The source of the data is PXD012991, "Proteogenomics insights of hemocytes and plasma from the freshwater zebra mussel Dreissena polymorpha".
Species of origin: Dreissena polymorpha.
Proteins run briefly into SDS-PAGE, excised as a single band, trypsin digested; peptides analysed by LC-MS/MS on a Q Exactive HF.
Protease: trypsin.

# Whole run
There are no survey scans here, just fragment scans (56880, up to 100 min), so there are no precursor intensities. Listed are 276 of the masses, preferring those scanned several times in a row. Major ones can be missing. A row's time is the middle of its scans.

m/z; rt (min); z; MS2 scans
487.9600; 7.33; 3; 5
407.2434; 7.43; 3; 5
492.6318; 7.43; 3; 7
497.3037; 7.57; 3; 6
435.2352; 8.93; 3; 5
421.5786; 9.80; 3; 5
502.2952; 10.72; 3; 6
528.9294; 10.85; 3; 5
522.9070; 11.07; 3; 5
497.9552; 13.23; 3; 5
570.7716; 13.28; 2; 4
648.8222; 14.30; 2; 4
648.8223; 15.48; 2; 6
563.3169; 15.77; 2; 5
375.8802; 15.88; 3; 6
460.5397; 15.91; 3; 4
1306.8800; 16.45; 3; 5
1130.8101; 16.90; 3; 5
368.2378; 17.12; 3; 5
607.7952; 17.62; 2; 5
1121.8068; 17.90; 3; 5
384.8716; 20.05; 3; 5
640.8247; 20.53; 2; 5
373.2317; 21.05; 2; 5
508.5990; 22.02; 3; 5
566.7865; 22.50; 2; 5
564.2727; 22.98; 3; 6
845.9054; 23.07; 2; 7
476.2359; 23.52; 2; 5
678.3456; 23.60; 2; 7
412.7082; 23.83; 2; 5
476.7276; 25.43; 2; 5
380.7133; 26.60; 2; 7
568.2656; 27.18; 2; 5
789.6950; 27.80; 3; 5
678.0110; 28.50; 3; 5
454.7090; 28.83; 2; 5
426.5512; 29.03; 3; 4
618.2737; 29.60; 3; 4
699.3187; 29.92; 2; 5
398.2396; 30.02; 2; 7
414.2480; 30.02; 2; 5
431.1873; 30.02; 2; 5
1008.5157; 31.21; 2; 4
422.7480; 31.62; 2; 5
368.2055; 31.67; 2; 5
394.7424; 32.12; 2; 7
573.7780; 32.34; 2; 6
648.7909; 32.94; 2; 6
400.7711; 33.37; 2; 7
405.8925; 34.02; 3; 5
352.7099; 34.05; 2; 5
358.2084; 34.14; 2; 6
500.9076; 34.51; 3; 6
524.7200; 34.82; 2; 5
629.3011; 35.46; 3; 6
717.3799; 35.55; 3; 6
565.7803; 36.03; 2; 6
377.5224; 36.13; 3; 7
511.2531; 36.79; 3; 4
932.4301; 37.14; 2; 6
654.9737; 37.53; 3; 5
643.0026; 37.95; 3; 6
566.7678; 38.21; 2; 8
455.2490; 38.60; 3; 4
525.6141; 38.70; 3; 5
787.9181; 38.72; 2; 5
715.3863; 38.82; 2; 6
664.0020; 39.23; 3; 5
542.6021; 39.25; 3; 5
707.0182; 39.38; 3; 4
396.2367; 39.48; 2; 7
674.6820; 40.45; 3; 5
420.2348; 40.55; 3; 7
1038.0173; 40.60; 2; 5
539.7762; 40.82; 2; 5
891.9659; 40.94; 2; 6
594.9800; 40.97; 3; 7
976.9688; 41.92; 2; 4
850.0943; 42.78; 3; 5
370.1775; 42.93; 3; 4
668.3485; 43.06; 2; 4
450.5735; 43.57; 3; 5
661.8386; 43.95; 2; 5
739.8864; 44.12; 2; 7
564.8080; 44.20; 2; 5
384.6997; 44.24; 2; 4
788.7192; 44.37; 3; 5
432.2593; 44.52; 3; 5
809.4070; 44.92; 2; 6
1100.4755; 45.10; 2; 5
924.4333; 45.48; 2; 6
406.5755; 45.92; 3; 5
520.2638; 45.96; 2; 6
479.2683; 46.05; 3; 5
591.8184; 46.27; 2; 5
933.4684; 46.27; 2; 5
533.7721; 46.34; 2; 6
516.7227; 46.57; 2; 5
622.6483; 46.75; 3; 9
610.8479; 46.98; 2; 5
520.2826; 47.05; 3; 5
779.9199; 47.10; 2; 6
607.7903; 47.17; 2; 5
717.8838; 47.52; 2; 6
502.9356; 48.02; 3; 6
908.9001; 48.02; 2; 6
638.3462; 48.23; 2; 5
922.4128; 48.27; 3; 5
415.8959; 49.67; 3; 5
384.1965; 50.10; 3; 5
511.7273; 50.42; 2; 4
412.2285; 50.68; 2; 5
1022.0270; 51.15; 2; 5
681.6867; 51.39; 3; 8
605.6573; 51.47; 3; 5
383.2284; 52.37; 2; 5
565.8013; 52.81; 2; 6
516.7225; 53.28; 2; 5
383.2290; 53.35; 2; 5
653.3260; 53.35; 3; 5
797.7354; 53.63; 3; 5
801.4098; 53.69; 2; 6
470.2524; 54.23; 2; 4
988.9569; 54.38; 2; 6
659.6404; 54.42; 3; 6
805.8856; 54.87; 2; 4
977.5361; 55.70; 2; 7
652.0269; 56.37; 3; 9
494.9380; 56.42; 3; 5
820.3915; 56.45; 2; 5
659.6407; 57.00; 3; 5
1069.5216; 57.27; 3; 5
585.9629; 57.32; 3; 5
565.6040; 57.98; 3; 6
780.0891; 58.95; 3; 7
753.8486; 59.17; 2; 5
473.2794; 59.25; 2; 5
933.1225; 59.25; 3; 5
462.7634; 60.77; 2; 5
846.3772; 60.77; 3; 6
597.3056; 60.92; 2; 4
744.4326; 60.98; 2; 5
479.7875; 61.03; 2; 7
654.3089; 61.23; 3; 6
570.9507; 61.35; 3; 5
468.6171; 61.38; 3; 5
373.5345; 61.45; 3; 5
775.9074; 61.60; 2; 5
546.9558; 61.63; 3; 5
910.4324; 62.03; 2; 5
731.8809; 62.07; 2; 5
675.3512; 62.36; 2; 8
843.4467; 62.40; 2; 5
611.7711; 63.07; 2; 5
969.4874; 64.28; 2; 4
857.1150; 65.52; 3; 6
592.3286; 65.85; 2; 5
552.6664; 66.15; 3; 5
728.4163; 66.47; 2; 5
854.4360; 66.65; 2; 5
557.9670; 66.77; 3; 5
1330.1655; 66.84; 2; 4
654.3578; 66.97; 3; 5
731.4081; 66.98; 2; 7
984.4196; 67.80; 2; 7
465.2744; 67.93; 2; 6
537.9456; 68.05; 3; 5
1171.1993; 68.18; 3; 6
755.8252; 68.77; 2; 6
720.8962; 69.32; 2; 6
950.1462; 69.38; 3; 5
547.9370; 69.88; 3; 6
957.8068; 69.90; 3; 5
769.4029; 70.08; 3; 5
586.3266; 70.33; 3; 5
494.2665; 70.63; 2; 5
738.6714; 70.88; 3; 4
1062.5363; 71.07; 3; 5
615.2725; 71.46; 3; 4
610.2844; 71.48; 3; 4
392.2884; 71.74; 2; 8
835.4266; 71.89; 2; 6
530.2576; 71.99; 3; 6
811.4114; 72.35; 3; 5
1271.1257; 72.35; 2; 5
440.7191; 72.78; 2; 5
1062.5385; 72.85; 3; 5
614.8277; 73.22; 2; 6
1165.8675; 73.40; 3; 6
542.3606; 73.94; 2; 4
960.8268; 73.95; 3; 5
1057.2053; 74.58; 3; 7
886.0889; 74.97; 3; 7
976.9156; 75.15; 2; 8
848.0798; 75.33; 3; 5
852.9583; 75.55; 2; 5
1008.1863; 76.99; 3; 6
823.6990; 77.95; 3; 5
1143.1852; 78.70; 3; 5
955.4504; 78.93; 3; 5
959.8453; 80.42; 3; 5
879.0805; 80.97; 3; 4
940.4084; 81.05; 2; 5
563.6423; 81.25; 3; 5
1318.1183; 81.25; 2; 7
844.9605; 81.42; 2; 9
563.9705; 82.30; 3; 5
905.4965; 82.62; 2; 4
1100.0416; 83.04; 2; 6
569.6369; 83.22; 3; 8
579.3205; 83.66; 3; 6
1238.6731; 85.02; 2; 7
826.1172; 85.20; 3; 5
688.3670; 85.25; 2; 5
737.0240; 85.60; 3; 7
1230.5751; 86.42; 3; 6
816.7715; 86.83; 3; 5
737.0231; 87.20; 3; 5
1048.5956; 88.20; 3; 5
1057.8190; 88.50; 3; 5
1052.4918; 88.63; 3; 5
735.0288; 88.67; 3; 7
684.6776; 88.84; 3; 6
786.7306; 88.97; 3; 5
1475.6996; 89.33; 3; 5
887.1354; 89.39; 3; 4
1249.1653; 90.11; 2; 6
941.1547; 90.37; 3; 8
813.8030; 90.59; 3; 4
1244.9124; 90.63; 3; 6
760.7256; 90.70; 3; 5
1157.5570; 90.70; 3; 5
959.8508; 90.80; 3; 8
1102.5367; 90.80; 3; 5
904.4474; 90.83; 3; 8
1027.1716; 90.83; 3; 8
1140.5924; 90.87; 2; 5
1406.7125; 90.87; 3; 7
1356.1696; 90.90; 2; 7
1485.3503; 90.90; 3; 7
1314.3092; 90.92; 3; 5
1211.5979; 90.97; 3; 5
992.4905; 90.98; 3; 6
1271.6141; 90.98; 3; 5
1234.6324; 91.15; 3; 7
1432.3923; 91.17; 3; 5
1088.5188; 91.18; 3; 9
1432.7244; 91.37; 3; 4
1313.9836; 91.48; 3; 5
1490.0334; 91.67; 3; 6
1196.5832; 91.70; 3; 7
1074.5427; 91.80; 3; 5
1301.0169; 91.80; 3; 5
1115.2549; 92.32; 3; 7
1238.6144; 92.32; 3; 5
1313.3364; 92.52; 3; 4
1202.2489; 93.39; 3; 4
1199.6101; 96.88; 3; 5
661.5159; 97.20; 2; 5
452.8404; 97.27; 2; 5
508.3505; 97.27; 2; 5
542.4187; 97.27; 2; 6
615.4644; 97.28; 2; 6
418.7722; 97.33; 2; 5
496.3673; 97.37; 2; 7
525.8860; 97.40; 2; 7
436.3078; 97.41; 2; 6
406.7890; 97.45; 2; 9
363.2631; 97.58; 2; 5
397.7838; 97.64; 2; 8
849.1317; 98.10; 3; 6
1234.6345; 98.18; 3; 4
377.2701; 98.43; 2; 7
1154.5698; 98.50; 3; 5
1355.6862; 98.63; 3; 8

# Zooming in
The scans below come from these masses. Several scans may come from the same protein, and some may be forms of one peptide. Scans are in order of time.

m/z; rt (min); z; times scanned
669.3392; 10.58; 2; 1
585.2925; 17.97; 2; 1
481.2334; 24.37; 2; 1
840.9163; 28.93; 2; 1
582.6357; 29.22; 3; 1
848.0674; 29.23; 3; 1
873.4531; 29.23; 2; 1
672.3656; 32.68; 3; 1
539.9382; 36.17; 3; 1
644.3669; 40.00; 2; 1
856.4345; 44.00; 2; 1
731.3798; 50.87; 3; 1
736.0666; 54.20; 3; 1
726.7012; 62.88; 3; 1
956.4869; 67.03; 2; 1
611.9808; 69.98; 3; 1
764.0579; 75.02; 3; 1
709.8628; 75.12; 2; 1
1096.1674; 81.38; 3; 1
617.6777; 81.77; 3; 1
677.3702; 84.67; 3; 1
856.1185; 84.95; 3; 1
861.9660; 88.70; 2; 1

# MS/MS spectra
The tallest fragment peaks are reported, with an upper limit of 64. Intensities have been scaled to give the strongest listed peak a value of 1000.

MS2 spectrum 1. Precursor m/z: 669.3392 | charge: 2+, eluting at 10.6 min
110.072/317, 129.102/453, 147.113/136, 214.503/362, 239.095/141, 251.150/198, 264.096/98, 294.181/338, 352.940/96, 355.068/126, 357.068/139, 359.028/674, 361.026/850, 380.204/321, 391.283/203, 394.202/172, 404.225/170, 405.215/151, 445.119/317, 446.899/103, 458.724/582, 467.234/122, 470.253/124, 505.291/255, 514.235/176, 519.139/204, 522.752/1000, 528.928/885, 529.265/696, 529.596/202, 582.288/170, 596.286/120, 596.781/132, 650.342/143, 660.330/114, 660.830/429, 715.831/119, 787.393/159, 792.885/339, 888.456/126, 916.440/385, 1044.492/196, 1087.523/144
Match: HLRENHEQFK
Posterior probability: 0.99
From: SH3 domain-containing protein (DPMN_194384, A0A9D3XYY4)
Labelled peaks:
imm(H)	110.07
y1-H2O	129.10
y1	147.11
b2	251.15
y2	294.18
b6(2+)	394.20
y3-NH3	405.22
b7(2+)	458.72
b8-NH3(2+)	514.24
b8(2+)	522.75
b9(2+)	596.29
b5	650.34
prec-H2O(2+)	660.33
prec-NH3(2+)	660.83
b6	787.39
b7	916.44
b8	1044.49
y8	1087.52

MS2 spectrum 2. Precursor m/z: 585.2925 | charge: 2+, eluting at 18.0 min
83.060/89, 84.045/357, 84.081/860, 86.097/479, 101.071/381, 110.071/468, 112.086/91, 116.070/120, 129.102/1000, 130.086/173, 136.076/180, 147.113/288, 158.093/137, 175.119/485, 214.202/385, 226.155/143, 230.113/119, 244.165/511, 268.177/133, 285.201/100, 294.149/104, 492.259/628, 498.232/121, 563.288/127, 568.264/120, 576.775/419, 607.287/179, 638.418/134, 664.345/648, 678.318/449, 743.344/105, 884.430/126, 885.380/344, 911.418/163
Match: KRYDDVMSR
Posterior probability: 0.98
From: SH3 domain-containing protein (DPMN_194384, A0A9D3XYY4)
Labelled peaks:
imm(K-NH3)	84.08
imm(R-NH3)	112.09
imm(Y)	136.08
y1-NH3	158.09
y1	175.12
b2-NH3	268.18
b2	285.20
y4	492.26
b8(2+)	498.23
b4	563.29
prec-NH3(2+)	576.78
y5	607.29
b5	678.32
y7	885.38

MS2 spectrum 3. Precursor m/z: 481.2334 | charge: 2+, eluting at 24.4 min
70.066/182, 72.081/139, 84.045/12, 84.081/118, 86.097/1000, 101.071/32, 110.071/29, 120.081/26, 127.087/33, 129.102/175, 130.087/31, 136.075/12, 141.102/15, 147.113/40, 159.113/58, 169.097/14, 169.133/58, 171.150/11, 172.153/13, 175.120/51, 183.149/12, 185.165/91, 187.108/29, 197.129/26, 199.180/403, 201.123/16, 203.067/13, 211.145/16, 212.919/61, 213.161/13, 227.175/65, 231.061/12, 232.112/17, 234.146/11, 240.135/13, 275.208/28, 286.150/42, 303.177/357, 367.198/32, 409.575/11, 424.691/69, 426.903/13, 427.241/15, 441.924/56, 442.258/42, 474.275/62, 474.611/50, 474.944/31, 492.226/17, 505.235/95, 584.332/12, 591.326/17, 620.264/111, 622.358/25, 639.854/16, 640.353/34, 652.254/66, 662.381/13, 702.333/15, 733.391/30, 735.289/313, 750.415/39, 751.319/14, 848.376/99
Match: LLDDSDQR
Posterior probability: 0.99
From: SH3 domain-containing protein (DPMN_194384, A0A9D3XYY4)
Labelled peaks:
imm(Q-NH3)	84.05
imm(L/I)	86.10
imm(Q)	101.07
y1	175.12
a2	199.18
int DS	203.07
b2	227.18
int DD	231.06
y2-NH3	286.15
y2	303.18
y7(2+)	424.69
y4	505.24
y5	620.26
y6	735.29
y7	848.38

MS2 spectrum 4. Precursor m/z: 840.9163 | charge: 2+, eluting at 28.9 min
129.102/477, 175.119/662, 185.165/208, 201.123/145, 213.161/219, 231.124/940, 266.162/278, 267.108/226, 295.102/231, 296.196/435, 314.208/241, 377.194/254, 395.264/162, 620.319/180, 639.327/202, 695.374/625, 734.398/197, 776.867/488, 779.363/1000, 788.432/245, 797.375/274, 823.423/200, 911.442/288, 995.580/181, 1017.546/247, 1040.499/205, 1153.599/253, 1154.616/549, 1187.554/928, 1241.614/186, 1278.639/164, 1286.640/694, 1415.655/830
Match: KHEVFETDFHVHR
Posterior probability: 0.99
From: SH3 domain-containing protein (DPMN_194384, A0A9D3XYY4)
Labelled peaks:
y1	175.12
b2	266.16
int HE	267.11
b3-H2O	377.19
y5	695.37
y12(2+)	776.87
y7	911.44
y8	1040.50
y9	1187.55
y10	1286.64
y11	1415.66

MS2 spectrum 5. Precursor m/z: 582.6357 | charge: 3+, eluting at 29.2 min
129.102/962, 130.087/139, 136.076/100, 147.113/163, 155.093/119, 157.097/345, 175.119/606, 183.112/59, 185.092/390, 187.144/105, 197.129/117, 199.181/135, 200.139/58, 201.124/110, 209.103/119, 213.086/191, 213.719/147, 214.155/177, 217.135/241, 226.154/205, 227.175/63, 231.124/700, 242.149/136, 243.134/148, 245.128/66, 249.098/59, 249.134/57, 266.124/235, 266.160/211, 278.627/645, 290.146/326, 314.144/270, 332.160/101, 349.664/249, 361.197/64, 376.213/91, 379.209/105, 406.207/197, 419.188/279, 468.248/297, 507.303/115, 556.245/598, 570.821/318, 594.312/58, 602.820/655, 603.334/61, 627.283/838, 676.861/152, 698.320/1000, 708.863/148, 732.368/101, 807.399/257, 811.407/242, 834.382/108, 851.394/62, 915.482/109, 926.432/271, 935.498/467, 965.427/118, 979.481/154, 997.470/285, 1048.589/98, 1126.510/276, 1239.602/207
Match: KHQLLEADIAAHEDR
Posterior probability: 0.99
From: SH3 domain-containing protein (DPMN_194384, A0A9D3XYY4)
Labelled peaks:
y1	175.12
int LL-CO	199.18
int AH	209.10
int QL-CO	214.16
int LL	227.18
int QL	242.15
int LE	243.13
b2-NH3	249.13
int HQ	266.12
b2	266.16
y4(2+)	278.63
y2	290.15
y5(2+)	314.14
y6(2+)	349.66
b3-H2O	376.21
int HQL	379.21
y7(2+)	406.21
y3	419.19
b8(2+)	468.25
b4	507.30
y4	556.25
y5	627.28
y6	698.32
y7	811.41
y8	926.43
b8	935.50
y9	997.47
y10	1126.51
y11	1239.60

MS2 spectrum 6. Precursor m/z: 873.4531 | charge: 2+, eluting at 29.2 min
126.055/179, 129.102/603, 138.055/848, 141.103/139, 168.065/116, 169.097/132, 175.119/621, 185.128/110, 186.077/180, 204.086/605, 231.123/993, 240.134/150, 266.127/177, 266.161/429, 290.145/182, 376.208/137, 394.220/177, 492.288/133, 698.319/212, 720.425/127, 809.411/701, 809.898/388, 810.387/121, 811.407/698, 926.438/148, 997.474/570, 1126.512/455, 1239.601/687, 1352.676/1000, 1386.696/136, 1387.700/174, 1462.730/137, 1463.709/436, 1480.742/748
The same neutral mass as scan 5, in a different charge state and at about the same time. The peaks in common include scan 5's y1, y2, y6, y7, y8, y9, y10 and y11.
Match: KHQLLEADIAAHEDR
Posterior probability: 0.99
From: SH3 domain-containing protein (DPMN_194384, A0A9D3XYY4)
Labelled peaks:
y1	175.12
int IA	185.13
int HQ	266.13
b2	266.16
y2	290.15
b3-H2O	376.21
b3	394.22
y6	698.32
y14(2+)	809.41
y7	811.41
y8	926.44
y9	997.47
y10	1126.51
y11	1239.60
y12	1352.68
y13-H2O	1462.73
y13-NH3	1463.71
y13	1480.74

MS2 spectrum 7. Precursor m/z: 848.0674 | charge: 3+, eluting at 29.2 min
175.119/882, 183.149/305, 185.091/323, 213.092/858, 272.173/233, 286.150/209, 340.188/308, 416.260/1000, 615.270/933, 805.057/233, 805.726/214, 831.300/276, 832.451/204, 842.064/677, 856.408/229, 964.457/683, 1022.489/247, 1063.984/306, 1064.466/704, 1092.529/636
Match: ERDVDLQNEQQRQEENDQLR
Posterior probability: 0.90
From: SH3 domain-containing protein (DPMN_194384, A0A9D3XYY4)
Labelled peaks:
y1	175.12
b2	286.15
y3	416.26
b5	615.27
prec-H2O(3+)	842.06
b7	856.41
y15(2+)	964.46

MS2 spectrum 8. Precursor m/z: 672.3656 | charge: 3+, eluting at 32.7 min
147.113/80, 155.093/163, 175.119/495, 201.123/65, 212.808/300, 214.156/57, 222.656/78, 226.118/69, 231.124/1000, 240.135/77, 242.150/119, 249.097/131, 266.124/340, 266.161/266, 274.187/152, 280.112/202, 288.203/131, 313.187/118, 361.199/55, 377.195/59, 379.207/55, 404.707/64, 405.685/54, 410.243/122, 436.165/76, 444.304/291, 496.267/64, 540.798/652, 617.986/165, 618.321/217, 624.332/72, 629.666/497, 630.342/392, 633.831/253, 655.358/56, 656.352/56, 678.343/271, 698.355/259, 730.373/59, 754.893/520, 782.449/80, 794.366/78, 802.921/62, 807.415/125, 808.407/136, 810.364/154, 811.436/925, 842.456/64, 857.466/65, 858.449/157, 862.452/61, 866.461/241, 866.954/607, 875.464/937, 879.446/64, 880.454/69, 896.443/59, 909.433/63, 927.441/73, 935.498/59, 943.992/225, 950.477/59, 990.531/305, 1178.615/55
Relative to scan 6, the neutral mass is about 269.18 Da heavier. Shared peaks include scan 6's b2 and y1. Moved by the same mass, divided by the ion's charge: that scan's y14(2+) to 943.99 (y16(2+) here).
Match: KHQLLEADIAAHEDRIR
Posterior probability: 0.99
From: SH3 domain-containing protein (DPMN_194384, A0A9D3XYY4)
Labelled peaks:
y1	175.12
int QL-CO	214.16
y3(2+)	222.66
int QL	242.15
int HQ	266.12
b2	266.16
y2	288.20
b3-NH3	377.20
int HQL	379.21
y6-NH3(2+)	404.71
y3	444.30
y9(2+)	540.80
y16(3+)	629.67
y11(2+)	633.83
b12-H2O(2+)	655.36
y12(2+)	698.36
y13(2+)	754.89
y14-NH3(2+)	802.92
y6-H2O	807.42
y6-NH3	808.41
y14(2+)	811.44
y15-H2O(2+)	866.46
y15-NH3(2+)	866.95
y15(2+)	875.46
y7-NH3	879.45
y7-NH3+i	880.45
b8	935.50
y16(2+)	943.99
y8-NH3	950.48

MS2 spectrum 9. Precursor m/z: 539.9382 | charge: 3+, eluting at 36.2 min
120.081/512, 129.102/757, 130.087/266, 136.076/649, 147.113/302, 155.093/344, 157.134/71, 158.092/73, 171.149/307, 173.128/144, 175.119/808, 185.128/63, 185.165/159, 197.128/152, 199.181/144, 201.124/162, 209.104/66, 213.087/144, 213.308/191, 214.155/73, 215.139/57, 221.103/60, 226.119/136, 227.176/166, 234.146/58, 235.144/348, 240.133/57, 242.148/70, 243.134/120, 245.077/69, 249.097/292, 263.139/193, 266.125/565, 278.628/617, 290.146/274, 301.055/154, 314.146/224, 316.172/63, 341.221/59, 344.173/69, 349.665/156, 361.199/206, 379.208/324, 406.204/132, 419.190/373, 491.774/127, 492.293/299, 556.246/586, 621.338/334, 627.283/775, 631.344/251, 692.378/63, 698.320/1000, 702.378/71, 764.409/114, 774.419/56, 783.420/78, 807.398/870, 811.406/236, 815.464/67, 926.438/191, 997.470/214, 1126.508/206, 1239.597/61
Against scan 5, this peptide measures about 128.09 Da lighter. Shared peaks include scan 5's y6, y6(2+), y7, y7(2+), y8, y9, y10 and y11. Moved by the same mass: that scan's b4 to 379.21 (b3 here), b8 to 807.40 (b7 here).
Match: HQLLEADIAAHEDR
Posterior probability: 0.99
From: SH3 domain-containing protein (DPMN_194384, A0A9D3XYY4)
Labelled peaks:
int IA-CO	157.13
y1-NH3	158.09
y1	175.12
int IA	185.13
int LL-CO	199.18
int AH	209.10
int QL-CO	214.16
int LE-CO	215.14
int LL	227.18
int QL	242.15
int LE	243.13
int ED	245.08
b2-NH3	249.10
b2	266.13
y4(2+)	278.63
y2	290.15
y5(2+)	314.15
y6(2+)	349.67
b3-H2O	361.20
b3	379.21
y7(2+)	406.20
y3	419.19
b4	492.29
y4	556.25
b5	621.34
y5	627.28
b6	692.38
y6	698.32
b7	807.40
y7	811.41
y8	926.44
y9	997.47
y10	1126.51
y11	1239.60

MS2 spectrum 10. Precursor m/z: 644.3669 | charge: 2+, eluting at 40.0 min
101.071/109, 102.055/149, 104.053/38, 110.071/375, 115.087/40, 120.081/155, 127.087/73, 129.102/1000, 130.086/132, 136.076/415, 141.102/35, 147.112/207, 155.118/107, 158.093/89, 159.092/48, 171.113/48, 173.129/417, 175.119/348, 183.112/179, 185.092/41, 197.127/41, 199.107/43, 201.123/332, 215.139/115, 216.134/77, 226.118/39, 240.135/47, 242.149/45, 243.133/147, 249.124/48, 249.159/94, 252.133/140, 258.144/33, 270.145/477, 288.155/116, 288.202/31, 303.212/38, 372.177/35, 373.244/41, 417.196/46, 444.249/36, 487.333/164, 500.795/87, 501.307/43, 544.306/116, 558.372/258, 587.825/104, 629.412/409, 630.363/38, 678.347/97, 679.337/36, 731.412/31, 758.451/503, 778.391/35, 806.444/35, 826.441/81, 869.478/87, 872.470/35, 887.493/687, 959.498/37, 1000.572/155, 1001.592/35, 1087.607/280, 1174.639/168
Match: LSSLEEAAALRK
Posterior probability: 0.99
From: SH3 domain-containing protein (DPMN_194384, A0A9D3XYY4)
Labelled peaks:
imm(E)	102.06
y1-H2O	129.10
y1-NH3	130.09
y1	147.11
a2	173.13
b2-H2O	183.11
b2	201.12
int LE-CO	215.14
int LE	243.13
b3-H2O	270.15
b3	288.16
y2	303.21
int LEE	372.18
int SSLE	417.20
y8(2+)	444.25
y4	487.33
y9(2+)	500.80
y10(2+)	544.31
y5	558.37
y11(2+)	587.83
y6	629.41
y7	758.45
y8-H2O	869.48
y8	887.49
y9	1000.57
y10	1087.61
y11	1174.64

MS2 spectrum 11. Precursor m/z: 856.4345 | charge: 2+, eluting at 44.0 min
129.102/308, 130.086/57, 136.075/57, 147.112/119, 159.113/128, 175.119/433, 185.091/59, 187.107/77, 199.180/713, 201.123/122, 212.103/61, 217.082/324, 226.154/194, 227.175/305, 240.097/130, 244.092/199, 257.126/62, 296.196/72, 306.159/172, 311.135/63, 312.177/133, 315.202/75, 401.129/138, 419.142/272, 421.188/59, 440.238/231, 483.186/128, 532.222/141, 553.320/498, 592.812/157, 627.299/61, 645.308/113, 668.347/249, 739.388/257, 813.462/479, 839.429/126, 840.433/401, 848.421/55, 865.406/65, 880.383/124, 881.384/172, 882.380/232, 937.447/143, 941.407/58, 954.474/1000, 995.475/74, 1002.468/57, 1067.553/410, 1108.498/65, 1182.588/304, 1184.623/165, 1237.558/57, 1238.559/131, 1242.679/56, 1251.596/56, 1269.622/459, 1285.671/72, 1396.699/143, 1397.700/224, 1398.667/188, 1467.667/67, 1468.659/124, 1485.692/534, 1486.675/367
Match: LISESDINTADIQHR
Posterior probability: 0.99
From: SH3 domain-containing protein (DPMN_194384, A0A9D3XYY4)
Labelled peaks:
y1	175.12
a2	199.18
int IS	201.12
int SE	217.08
b2	227.18
b3-H2O	296.20
y2	312.18
int SESD	419.14
y3	440.24
y4	553.32
b6-H2O	627.30
b6	645.31
y5	668.35
y6	739.39
y7	840.43
y8-NH3	937.45
y8	954.47
y9	1067.55
y10	1182.59
y11-H2O	1251.60
y11	1269.62
y12	1398.67
y13-H2O	1467.67
y13-NH3	1468.66
y13	1485.69

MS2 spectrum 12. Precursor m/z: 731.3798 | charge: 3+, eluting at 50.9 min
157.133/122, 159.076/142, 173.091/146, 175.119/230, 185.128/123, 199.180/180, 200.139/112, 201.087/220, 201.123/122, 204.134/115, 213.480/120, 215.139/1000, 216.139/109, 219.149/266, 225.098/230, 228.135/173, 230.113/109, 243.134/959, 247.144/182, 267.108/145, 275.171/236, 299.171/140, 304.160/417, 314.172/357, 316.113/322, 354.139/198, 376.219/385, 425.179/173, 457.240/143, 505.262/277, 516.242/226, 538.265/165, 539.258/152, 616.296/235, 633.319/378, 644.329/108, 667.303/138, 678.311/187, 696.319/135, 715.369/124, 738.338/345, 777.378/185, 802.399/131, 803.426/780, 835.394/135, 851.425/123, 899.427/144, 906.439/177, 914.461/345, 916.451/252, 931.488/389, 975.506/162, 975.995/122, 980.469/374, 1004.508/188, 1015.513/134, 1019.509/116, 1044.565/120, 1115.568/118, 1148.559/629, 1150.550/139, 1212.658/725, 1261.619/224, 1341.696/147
Match: LEAELASHEPAIQAVQETGAK
Posterior probability: 0.99
From: SH3 domain-containing protein (DPMN_194384, A0A9D3XYY4)
Labelled peaks:
int LA-CO	157.13
int AS	159.08
int EA-CO	173.09
int LA	185.13
y2-H2O	200.14
int EA	201.09
y2-NH3	201.12
a2	215.14
int SH	225.10
int VQ	228.14
int TGA	230.11
b2	243.13
int HE	267.11
y3	275.17
int QAV	299.17
b3	314.17
int SHE	354.14
y4	376.22
int ASHE	425.18
y9-H2O(2+)	457.24
y5	505.26
b10(2+)	539.26
y6-NH3	616.30
y6	633.32
y7-NH3	715.37
y8	803.43
b8	851.43
y9-NH3	914.46
y9	931.49
y19(2+)	975.51
b9	980.47
y10	1044.57
b11	1148.56
y12	1212.66
y13	1341.70

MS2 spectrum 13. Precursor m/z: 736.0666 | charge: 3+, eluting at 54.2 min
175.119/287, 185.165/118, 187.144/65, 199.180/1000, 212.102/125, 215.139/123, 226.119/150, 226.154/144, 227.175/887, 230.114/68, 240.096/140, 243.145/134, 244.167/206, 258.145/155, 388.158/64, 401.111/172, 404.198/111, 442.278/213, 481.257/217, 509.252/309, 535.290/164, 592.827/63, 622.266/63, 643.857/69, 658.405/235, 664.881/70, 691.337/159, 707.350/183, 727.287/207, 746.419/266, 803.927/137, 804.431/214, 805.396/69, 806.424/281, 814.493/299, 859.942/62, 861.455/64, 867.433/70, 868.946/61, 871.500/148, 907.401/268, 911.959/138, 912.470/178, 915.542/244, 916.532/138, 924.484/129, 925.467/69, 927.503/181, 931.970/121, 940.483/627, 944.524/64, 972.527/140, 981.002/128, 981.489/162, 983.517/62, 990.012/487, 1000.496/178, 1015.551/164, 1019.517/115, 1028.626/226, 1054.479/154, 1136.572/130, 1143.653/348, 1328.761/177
Match: LLVGSEDYGKDLTGVQNLRK at M+1
Posterior probability: 0.99
From: SH3 domain-containing protein (DPMN_194384, A0A9D3XYY4)
Labelled peaks:
int LT-CO	187.14
a2	199.18
int LT	215.14
b2	227.18
int TGV	258.15
y5	658.41
y12(2+)	664.88
y13(2+)	746.42
y14(2+)	803.93
y14(2+)+i	804.43
y7	814.49
y15-NH3(2+)	859.94
y16(2+)	911.96
y8	915.54
y17-NH3(2+)	931.97
y17(2+)	940.48
y18-H2O(2+)	981.00
y18-NH3(2+)	981.49
y18(2+)	990.01
y9	1028.63
y10	1143.65
y12	1328.76

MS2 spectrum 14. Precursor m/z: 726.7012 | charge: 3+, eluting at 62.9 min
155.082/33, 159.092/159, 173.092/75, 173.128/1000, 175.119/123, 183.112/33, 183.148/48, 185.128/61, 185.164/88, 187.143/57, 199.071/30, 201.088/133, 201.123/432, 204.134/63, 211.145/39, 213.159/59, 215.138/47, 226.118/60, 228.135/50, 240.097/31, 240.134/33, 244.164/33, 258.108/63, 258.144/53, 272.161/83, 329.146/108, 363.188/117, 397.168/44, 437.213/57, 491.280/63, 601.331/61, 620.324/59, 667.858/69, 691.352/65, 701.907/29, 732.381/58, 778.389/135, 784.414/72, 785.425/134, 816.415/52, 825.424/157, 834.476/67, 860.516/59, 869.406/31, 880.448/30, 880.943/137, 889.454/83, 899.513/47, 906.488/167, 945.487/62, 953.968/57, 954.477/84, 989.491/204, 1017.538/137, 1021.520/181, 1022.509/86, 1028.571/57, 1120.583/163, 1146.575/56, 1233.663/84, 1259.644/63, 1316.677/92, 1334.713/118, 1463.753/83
Match: SLAEQWETLVDKSAEKSEK
Posterior probability: 0.99
From: SH3 domain-containing protein (DPMN_194384, A0A9D3XYY4)
Labelled peaks:
imm(W)	159.09
y3-H2O(2+)	173.09
a2	173.13
b2-H2O	183.11
int LA	185.13
int LV-CO	185.16
int TL-CO	187.14
int AE	201.09
b2	201.12
int LV	213.16
int TL	215.14
int EQ-H2O	240.10
a3	244.16
int EQ	258.11
y2-H2O	258.14
b3	272.16
int AEQ	329.15
y3	363.19
y4	491.28
y5	620.32
y12(2+)	667.86
y6	691.35
y13(2+)	732.38
y7	778.39
y14-H2O(2+)	816.42
y14(2+)	825.42
y15-H2O(2+)	880.45
y15-NH3(2+)	880.94
y15(2+)	889.45
y8	906.49
y16(2+)	953.97
y16(2+)+i	954.48
y17(2+)	989.49
y9	1021.52
y10	1120.58
y11	1233.66
y12	1334.71
y13	1463.75

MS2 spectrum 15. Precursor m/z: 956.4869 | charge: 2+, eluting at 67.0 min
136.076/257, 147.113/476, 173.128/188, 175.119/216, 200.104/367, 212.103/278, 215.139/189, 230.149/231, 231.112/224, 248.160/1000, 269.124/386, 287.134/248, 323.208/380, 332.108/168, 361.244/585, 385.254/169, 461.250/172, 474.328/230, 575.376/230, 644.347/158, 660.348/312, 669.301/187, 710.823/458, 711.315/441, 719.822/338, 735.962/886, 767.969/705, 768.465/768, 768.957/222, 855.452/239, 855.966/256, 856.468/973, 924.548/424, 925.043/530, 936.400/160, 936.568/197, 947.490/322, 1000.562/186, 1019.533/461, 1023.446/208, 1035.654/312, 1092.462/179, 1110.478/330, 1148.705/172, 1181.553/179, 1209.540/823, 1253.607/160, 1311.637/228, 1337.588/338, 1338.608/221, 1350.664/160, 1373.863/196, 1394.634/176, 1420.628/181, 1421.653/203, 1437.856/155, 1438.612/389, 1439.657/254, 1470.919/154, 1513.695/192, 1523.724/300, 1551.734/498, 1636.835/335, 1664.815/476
Match: SDEYGRDLSSVQTLLTK
Posterior probability: 0.99
From: SH3 domain-containing protein (DPMN_194384, A0A9D3XYY4)
Labelled peaks:
imm(Y)	136.08
y1	147.11
y2-H2O	230.15
y2	248.16
b3	332.11
y3	361.24
y4	474.33
y5	575.38
b12(2+)	669.30
b13-H2O(2+)	710.82
b13-NH3(2+)	711.32
b13(2+)	719.82
y15(2+)	855.45
b8	936.40
prec-H2O(2+)	947.49
b9	1023.45
b10-H2O	1092.46
b10	1110.48
b11	1209.54
b12	1337.59
b13-H2O	1420.63
a14	1523.72
b14	1551.73
b15	1664.82

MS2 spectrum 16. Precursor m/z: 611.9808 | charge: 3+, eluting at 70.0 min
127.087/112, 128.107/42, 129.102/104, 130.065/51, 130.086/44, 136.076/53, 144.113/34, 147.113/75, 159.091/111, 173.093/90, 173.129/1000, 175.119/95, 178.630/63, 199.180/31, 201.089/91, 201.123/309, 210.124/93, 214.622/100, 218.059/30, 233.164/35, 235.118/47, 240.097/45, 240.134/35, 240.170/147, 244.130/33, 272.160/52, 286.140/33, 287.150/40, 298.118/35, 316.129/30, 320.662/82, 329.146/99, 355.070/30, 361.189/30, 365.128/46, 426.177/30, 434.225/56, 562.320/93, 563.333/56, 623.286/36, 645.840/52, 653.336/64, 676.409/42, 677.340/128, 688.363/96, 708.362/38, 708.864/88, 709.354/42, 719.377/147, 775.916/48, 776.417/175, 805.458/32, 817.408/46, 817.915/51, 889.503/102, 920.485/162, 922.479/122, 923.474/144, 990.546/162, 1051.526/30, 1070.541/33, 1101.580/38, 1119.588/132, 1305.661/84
Against scan 14, this peptide measures about 344.16 Da lighter. Shared peaks include scan 14's b2 and b3. Moved by the same mass: that scan's y7 to 434.23 (y4 here), y8 to 562.32 (y5 here), y10 to 776.42 (y7 here), y11 to 889.50 (y8 here), y12 to 990.55 (y9 here).
Match: SLAEQWETLVDKSAEK
Posterior probability: 0.99
From: SH3 domain-containing protein (DPMN_194384, A0A9D3XYY4)
Labelled peaks:
y1-H2O	129.10
y1-NH3	130.09
y1	147.11
imm(W)	159.09
int AE-CO	173.09
a2	173.13
int AE	201.09
b2	201.12
int DK	244.13
b3	272.16
int WE-H2O	298.12
int WE	316.13
int AEQ	329.15
y4	434.23
y5	562.32
y11(2+)	653.34
y6	677.34
y12-H2O(2+)	708.36
y7	776.42
y14(2+)	817.41
y14(2+)+i	817.92
y8	889.50
y9	990.55
y10-H2O	1101.58
y10	1119.59
y11	1305.66

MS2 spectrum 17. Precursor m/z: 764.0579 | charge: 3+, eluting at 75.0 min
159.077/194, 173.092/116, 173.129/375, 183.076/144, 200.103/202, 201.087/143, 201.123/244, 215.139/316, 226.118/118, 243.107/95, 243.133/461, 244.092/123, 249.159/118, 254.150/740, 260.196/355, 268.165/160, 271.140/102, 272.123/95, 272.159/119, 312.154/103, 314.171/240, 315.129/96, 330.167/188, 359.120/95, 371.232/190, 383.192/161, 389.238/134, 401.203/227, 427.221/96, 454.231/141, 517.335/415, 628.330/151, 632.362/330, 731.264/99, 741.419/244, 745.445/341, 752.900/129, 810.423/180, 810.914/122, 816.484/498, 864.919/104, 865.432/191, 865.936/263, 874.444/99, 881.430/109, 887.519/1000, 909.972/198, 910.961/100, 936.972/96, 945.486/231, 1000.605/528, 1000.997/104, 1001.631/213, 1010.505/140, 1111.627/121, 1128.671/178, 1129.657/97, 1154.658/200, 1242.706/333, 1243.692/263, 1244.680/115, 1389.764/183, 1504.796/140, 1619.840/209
Match: ASLEAAQDDFNQLAALDKEIK
Posterior probability: 0.99
From: SH3 domain-containing protein (DPMN_194384, A0A9D3XYY4)
Labelled peaks:
b2	159.08
int EA-CO	173.09
int SL-CO	173.13
int EA-H2O	183.08
int AQ	200.10
int EA	201.09
int SL	201.12
int LE-CO	215.14
int NQ	243.11
int LE	243.13
int QD	244.09
b3-H2O	254.15
y2	260.20
int AAQ	271.14
int EAA	272.12
b3	272.16
int SLE-H2O	312.15
int LEA	314.17
int AQD	315.13
int SLE	330.17
int QDD	359.12
y3-H2O	371.23
b4-H2O	383.19
y3	389.24
b4	401.20
b5-H2O	454.23
y4	517.34
y5	632.36
y6	745.45
y13(2+)	752.90
y14(2+)	810.42
y7	816.48
y15-H2O(2+)	865.43
y15-NH3(2+)	865.94
y15(2+)	874.44
y8	887.52
y16(2+)	909.97
y17-NH3(2+)	936.97
y17(2+)	945.49
y9	1000.61
y18-H2O(2+)	1001.00
y10-NH3	1111.63
y10	1128.67
y11	1242.71
y12	1389.76
y13	1504.80
y14	1619.84

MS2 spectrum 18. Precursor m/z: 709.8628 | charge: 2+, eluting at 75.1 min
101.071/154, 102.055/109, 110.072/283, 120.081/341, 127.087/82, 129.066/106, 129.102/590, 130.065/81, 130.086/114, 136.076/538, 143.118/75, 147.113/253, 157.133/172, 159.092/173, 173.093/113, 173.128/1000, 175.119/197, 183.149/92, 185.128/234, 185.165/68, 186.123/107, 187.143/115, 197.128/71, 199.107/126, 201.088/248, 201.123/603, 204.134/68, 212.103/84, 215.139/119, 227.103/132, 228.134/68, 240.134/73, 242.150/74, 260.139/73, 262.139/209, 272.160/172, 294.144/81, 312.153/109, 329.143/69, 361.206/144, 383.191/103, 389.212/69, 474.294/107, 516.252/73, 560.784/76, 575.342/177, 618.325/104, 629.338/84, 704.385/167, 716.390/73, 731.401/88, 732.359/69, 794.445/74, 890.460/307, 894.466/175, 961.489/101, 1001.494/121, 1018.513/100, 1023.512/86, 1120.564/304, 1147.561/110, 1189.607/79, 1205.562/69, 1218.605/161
Relative to scan 16, the neutral mass is about 415.21 Da lighter. The peaks in common include that scan's b2, b3 and y1. Moved by the same mass: that scan's y7 to 361.21 (y3 here), y8 to 474.29 (y4 here), y9 to 575.34 (y5 here), y10 to 704.39 (y6 here), y11 to 890.46 (y7 here).
Match: SLAEQWETLVDK
Posterior probability: 0.99
From: SH3 domain-containing protein (DPMN_194384, A0A9D3XYY4)
Labelled peaks:
imm(Q)	101.07
imm(E)	102.06
y1-H2O	129.10
y1-NH3	130.09
y1	147.11
imm(W)	159.09
a2	173.13
b2	201.12
y2	262.14
b3	272.16
int AEQ	329.14
y3	361.21
b4-H2O	383.19
y4	474.29
y5	575.34
y6	704.39
y7	890.46
y8-NH3	1001.49
y8	1018.51
y9	1147.56
y10	1218.61

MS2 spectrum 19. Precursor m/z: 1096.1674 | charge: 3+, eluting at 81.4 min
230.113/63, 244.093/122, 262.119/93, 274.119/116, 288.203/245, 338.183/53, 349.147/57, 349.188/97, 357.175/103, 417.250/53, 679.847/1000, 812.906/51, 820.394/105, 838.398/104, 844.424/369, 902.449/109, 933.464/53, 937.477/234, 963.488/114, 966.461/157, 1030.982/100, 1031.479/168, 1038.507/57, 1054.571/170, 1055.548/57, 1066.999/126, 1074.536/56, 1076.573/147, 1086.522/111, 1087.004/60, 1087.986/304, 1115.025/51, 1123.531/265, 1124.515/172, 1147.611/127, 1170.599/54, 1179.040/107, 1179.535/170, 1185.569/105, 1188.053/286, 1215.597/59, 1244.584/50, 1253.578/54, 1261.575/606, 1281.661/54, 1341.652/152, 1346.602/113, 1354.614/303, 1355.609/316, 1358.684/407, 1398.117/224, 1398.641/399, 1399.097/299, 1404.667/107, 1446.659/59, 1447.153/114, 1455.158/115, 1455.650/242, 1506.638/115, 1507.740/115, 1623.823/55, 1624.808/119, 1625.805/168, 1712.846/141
Match: ASAFNSWFENAEEDLTDPVRC[+57.0215]NSVEEIR at M+1
Posterior probability: 0.85
From: SH3 domain-containing protein (DPMN_194384, A0A9D3XYY4)
Labelled peaks:
b3	230.11
int EN	244.09
int FN	262.12
int SW	274.12
y2	288.20
y3	417.25
y11(2+)	679.85
y14(2+)	844.42
y16(2+)	966.46
y17(2+)	1030.98
y17(2+)+i	1031.48
y19-NH3(2+)	1115.03
y19(2+)	1123.53
y20-H2O(2+)	1179.04
y20-NH3(2+)	1179.54
y20(2+)	1188.05
y21(2+)	1261.58
y11-NH3	1341.65
y22(2+)	1354.61
y11	1358.68
y23(2+)	1398.12
y24-NH3(2+)	1446.66
y24-NH3(2+)+i	1447.15
y24(2+)	1455.16
y24(2+)+i	1455.65

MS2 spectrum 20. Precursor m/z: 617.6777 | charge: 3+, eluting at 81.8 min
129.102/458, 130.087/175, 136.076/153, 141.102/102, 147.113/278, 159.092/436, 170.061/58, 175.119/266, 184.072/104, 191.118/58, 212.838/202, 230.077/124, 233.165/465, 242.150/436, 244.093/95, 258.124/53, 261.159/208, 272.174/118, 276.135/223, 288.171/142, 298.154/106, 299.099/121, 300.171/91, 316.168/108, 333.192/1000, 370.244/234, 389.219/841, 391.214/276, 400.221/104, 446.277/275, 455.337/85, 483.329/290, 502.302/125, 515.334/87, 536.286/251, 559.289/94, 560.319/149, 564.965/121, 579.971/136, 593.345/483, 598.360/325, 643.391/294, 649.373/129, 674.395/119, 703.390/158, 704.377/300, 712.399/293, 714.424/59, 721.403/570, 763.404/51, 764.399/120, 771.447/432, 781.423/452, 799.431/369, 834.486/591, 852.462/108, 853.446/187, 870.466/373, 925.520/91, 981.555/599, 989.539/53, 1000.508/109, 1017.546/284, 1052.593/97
Match: KAGLIDNSAFLQFIWK
Posterior probability: 0.99
From: SH3 domain-containing protein (DPMN_194384, A0A9D3XYY4)
Labelled peaks:
y1-H2O	129.10
y1-NH3	130.09
y1	147.11
imm(W)	159.09
int DN	230.08
b5-H2O(2+)	233.17
int LQ	242.15
int FL	261.16
int IW-CO	272.17
int QF	276.14
int IW	300.17
y2-NH3	316.17
y2	333.19
b4	370.24
int FLQ	389.22
b8-H2O(2+)	391.21
b8(2+)	400.22
y3	446.28
a5	455.34
b5	483.33
int LQFI	502.30
int FLQF	536.29
y4	593.35
b6	598.36
y5-NH3	704.38
b7	712.40
y5	721.40
b8-H2O	781.42
b8	799.43
y6	834.49
b9-H2O	852.46
b9-NH3	853.45
b9	870.47
y7	981.56
b10-NH3	1000.51
y8	1052.59

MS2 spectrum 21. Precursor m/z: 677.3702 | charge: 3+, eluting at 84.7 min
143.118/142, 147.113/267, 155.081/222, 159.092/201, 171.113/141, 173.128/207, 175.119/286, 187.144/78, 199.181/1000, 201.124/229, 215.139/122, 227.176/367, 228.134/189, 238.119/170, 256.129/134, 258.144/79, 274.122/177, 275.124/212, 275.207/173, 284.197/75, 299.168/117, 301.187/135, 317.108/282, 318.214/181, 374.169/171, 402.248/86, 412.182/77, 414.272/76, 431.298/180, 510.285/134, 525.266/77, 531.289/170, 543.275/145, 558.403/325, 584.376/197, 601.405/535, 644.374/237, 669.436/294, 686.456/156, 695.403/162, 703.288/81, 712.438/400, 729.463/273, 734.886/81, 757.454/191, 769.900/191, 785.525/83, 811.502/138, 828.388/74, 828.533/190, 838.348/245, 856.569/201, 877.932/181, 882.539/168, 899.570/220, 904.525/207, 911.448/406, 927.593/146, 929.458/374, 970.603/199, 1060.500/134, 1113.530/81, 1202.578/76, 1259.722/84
Match: LLSGGDLGDTMAAVQGLLK[+43.0058]K
Posterior probability: 0.90
From: SH3 domain-containing protein (DPMN_194384, A0A9D3XYY4)
Labelled peaks:
int LG-CO	143.12
y1	147.11
int LG	171.11
int LS-CO	173.13
a2	199.18
int LS	201.12
b2	227.18
int VQ	228.13
int LSG	258.14
int MAA	274.12
int GLL	284.20
y2-NH3	301.19
int SGGD	317.11
y2	318.21
y3-NH3	414.27
y3	431.30
b6-H2O	525.27
b6	543.28
y5-NH3	584.38
y5	601.41
y6-NH3	712.44
y6	729.46
y7-NH3	811.50
y7	828.53
y8-NH3	882.54
y8	899.57
b10-H2O	911.45
b10	929.46
y9	970.60
b11	1060.50
b12-H2O	1113.53
b13	1202.58

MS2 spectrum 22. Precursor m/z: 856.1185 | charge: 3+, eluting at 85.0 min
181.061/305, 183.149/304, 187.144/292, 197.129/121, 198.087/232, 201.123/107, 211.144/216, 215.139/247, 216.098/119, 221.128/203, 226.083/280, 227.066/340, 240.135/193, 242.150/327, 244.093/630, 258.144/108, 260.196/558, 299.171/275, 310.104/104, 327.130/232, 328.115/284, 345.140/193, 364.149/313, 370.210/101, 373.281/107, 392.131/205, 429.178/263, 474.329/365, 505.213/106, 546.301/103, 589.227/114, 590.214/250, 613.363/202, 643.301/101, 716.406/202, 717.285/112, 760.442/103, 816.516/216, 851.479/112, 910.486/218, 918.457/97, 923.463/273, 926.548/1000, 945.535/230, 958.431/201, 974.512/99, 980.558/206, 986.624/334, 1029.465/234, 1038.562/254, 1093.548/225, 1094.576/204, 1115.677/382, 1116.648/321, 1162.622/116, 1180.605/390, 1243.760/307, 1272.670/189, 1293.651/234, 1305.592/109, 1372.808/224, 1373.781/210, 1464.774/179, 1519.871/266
Match: QDTFDAGLQAFEKEGIQTITILK
Posterior probability: 0.99
From: SH3 domain-containing protein (DPMN_194384, A0A9D3XYY4)
Labelled peaks:
y3(2+)	187.14
int TI-H2O	197.13
int TI	215.14
a2	216.10
b2-H2O	226.08
b2-NH3	227.07
int EK-H2O	240.14
int LQ	242.15
b2	244.09
int EK	258.14
y2	260.20
int GLQ	299.17
b3-H2O	327.13
b3-NH3	328.12
b3	345.14
int DTF	364.15
int AGLQ	370.21
y3	373.28
y4	474.33
b5-H2O	589.23
b5-NH3	590.21
b7-H2O	717.29
y13(2+)	760.44
y7	816.52
y15-NH3(2+)	851.48
b9-H2O	958.43
y18(2+)	980.56
y9	986.62
b10-H2O	1029.47
y11	1243.76
y12	1372.81
y13	1519.87

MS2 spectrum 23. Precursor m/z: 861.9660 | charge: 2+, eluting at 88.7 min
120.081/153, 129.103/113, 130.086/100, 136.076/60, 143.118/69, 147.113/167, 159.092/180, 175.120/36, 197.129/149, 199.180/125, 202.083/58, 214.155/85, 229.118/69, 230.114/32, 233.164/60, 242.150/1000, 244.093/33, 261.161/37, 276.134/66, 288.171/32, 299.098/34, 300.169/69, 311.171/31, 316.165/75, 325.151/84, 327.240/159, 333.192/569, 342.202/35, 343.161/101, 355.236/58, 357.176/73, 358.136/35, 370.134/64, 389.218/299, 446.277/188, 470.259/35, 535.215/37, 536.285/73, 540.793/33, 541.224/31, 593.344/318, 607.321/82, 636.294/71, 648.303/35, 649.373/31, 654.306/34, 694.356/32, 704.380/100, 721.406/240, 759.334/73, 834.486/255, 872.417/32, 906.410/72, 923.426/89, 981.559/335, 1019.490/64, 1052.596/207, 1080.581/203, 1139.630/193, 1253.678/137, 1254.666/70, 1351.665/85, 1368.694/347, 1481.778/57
Relative to scan 20, the neutral mass is about 128.09 Da lighter. The peaks in common include that scan's y1, y2, y3, y4, y5, y6, y7 and y8. Moved by the same mass: that scan's b4 to 242.15 (b3 here), b5 to 355.24 (b4 here), b6 to 470.26 (b5 here).
Match: AGLIDNSAFLQFIWK
Posterior probability: 0.99
From: SH3 domain-containing protein (DPMN_194384, A0A9D3XYY4)
Labelled peaks:
imm(F)	120.08
y1-H2O	129.10
y1-NH3	130.09
y1	147.11
imm(W)	159.09
int NS	202.08
a3	214.16
int ID	229.12
int FL-CO	233.16
b3	242.15
int FL	261.16
int QF	276.13
int IW	300.17
y2-NH3	316.17
a4	327.24
y2	333.19
int LID	342.20
int IDN	343.16
b4	355.24
int FLQ	389.22
y3	446.28
b5	470.26
int FLQF	536.29
y4	593.34
b7-NH3	654.31
y5-NH3	704.38
y5	721.41
y6	834.49
b9-NH3	872.42
y7	981.56
y8	1052.60
y9	1139.63
y10	1253.68
y11-NH3	1351.67
y11	1368.69
y12	1481.78

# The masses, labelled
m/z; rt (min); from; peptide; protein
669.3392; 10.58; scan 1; HLRENHEQFK; SH3 domain-containing protein (A0A9D3XYY4)
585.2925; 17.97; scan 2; KRYDDVMSR; SH3 domain-containing protein (A0A9D3XYY4)
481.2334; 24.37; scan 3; LLDDSDQR; SH3 domain-containing protein (A0A9D3XYY4)
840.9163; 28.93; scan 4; KHEVFETDFHVHR; SH3 domain-containing protein (A0A9D3XYY4)
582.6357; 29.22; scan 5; KHQLLEADIAAHEDR; SH3 domain-containing protein (A0A9D3XYY4)
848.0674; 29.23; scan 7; ERDVDLQNEQQRQEENDQLR; SH3 domain-containing protein (A0A9D3XYY4)
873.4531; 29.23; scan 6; KHQLLEADIAAHEDR; SH3 domain-containing protein (A0A9D3XYY4)
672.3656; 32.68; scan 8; KHQLLEADIAAHEDRIR; SH3 domain-containing protein (A0A9D3XYY4)
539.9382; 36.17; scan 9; HQLLEADIAAHEDR; SH3 domain-containing protein (A0A9D3XYY4)
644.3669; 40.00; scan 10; LSSLEEAAALRK; SH3 domain-containing protein (A0A9D3XYY4)
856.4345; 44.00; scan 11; LISESDINTADIQHR; SH3 domain-containing protein (A0A9D3XYY4)
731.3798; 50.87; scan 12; LEAELASHEPAIQAVQETGAK; SH3 domain-containing protein (A0A9D3XYY4)
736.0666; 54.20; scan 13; LLVGSEDYGKDLTGVQNLRK at M+1; SH3 domain-containing protein (A0A9D3XYY4)
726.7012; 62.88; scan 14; SLAEQWETLVDKSAEKSEK; SH3 domain-containing protein (A0A9D3XYY4)
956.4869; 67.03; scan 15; SDEYGRDLSSVQTLLTK; SH3 domain-containing protein (A0A9D3XYY4)
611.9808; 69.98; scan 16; SLAEQWETLVDKSAEK; SH3 domain-containing protein (A0A9D3XYY4)
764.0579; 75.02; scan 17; ASLEAAQDDFNQLAALDKEIK; SH3 domain-containing protein (A0A9D3XYY4)
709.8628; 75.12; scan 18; SLAEQWETLVDK; SH3 domain-containing protein (A0A9D3XYY4)
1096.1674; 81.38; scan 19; ASAFNSWFENAEEDLTDPVRC[+57.0215]NSVEEIR at M+1; SH3 domain-containing protein (A0A9D3XYY4)
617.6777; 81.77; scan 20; KAGLIDNSAFLQFIWK; SH3 domain-containing protein (A0A9D3XYY4)
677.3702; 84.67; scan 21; LLSGGDLGDTMAAVQGLLK[+43.0058]K; SH3 domain-containing protein (A0A9D3XYY4)
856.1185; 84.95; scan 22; QDTFDAGLQAFEKEGIQTITILK; SH3 domain-containing protein (A0A9D3XYY4)
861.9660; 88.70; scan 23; AGLIDNSAFLQFIWK; SH3 domain-containing protein (A0A9D3XYY4)

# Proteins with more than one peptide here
- Scans 1, 2, 3, 4, 5, 6, 7, 8, 9, 10, 11, 12, 13, 14, 15, 16, 17, 18, 19, 20, 21, 22 and 23: 22 peptides of SH3 domain-containing protein (DPMN_194384, A0A9D3XYY4). These scans cover residues 1286-1304, 1350-1366, 1436-1455, 1460-1495, 1543-1574, 1609-1635, 1652-1691, 1707-1715, 1719-1726, 1751-1809 and 1839-1858 of its 1925 residues.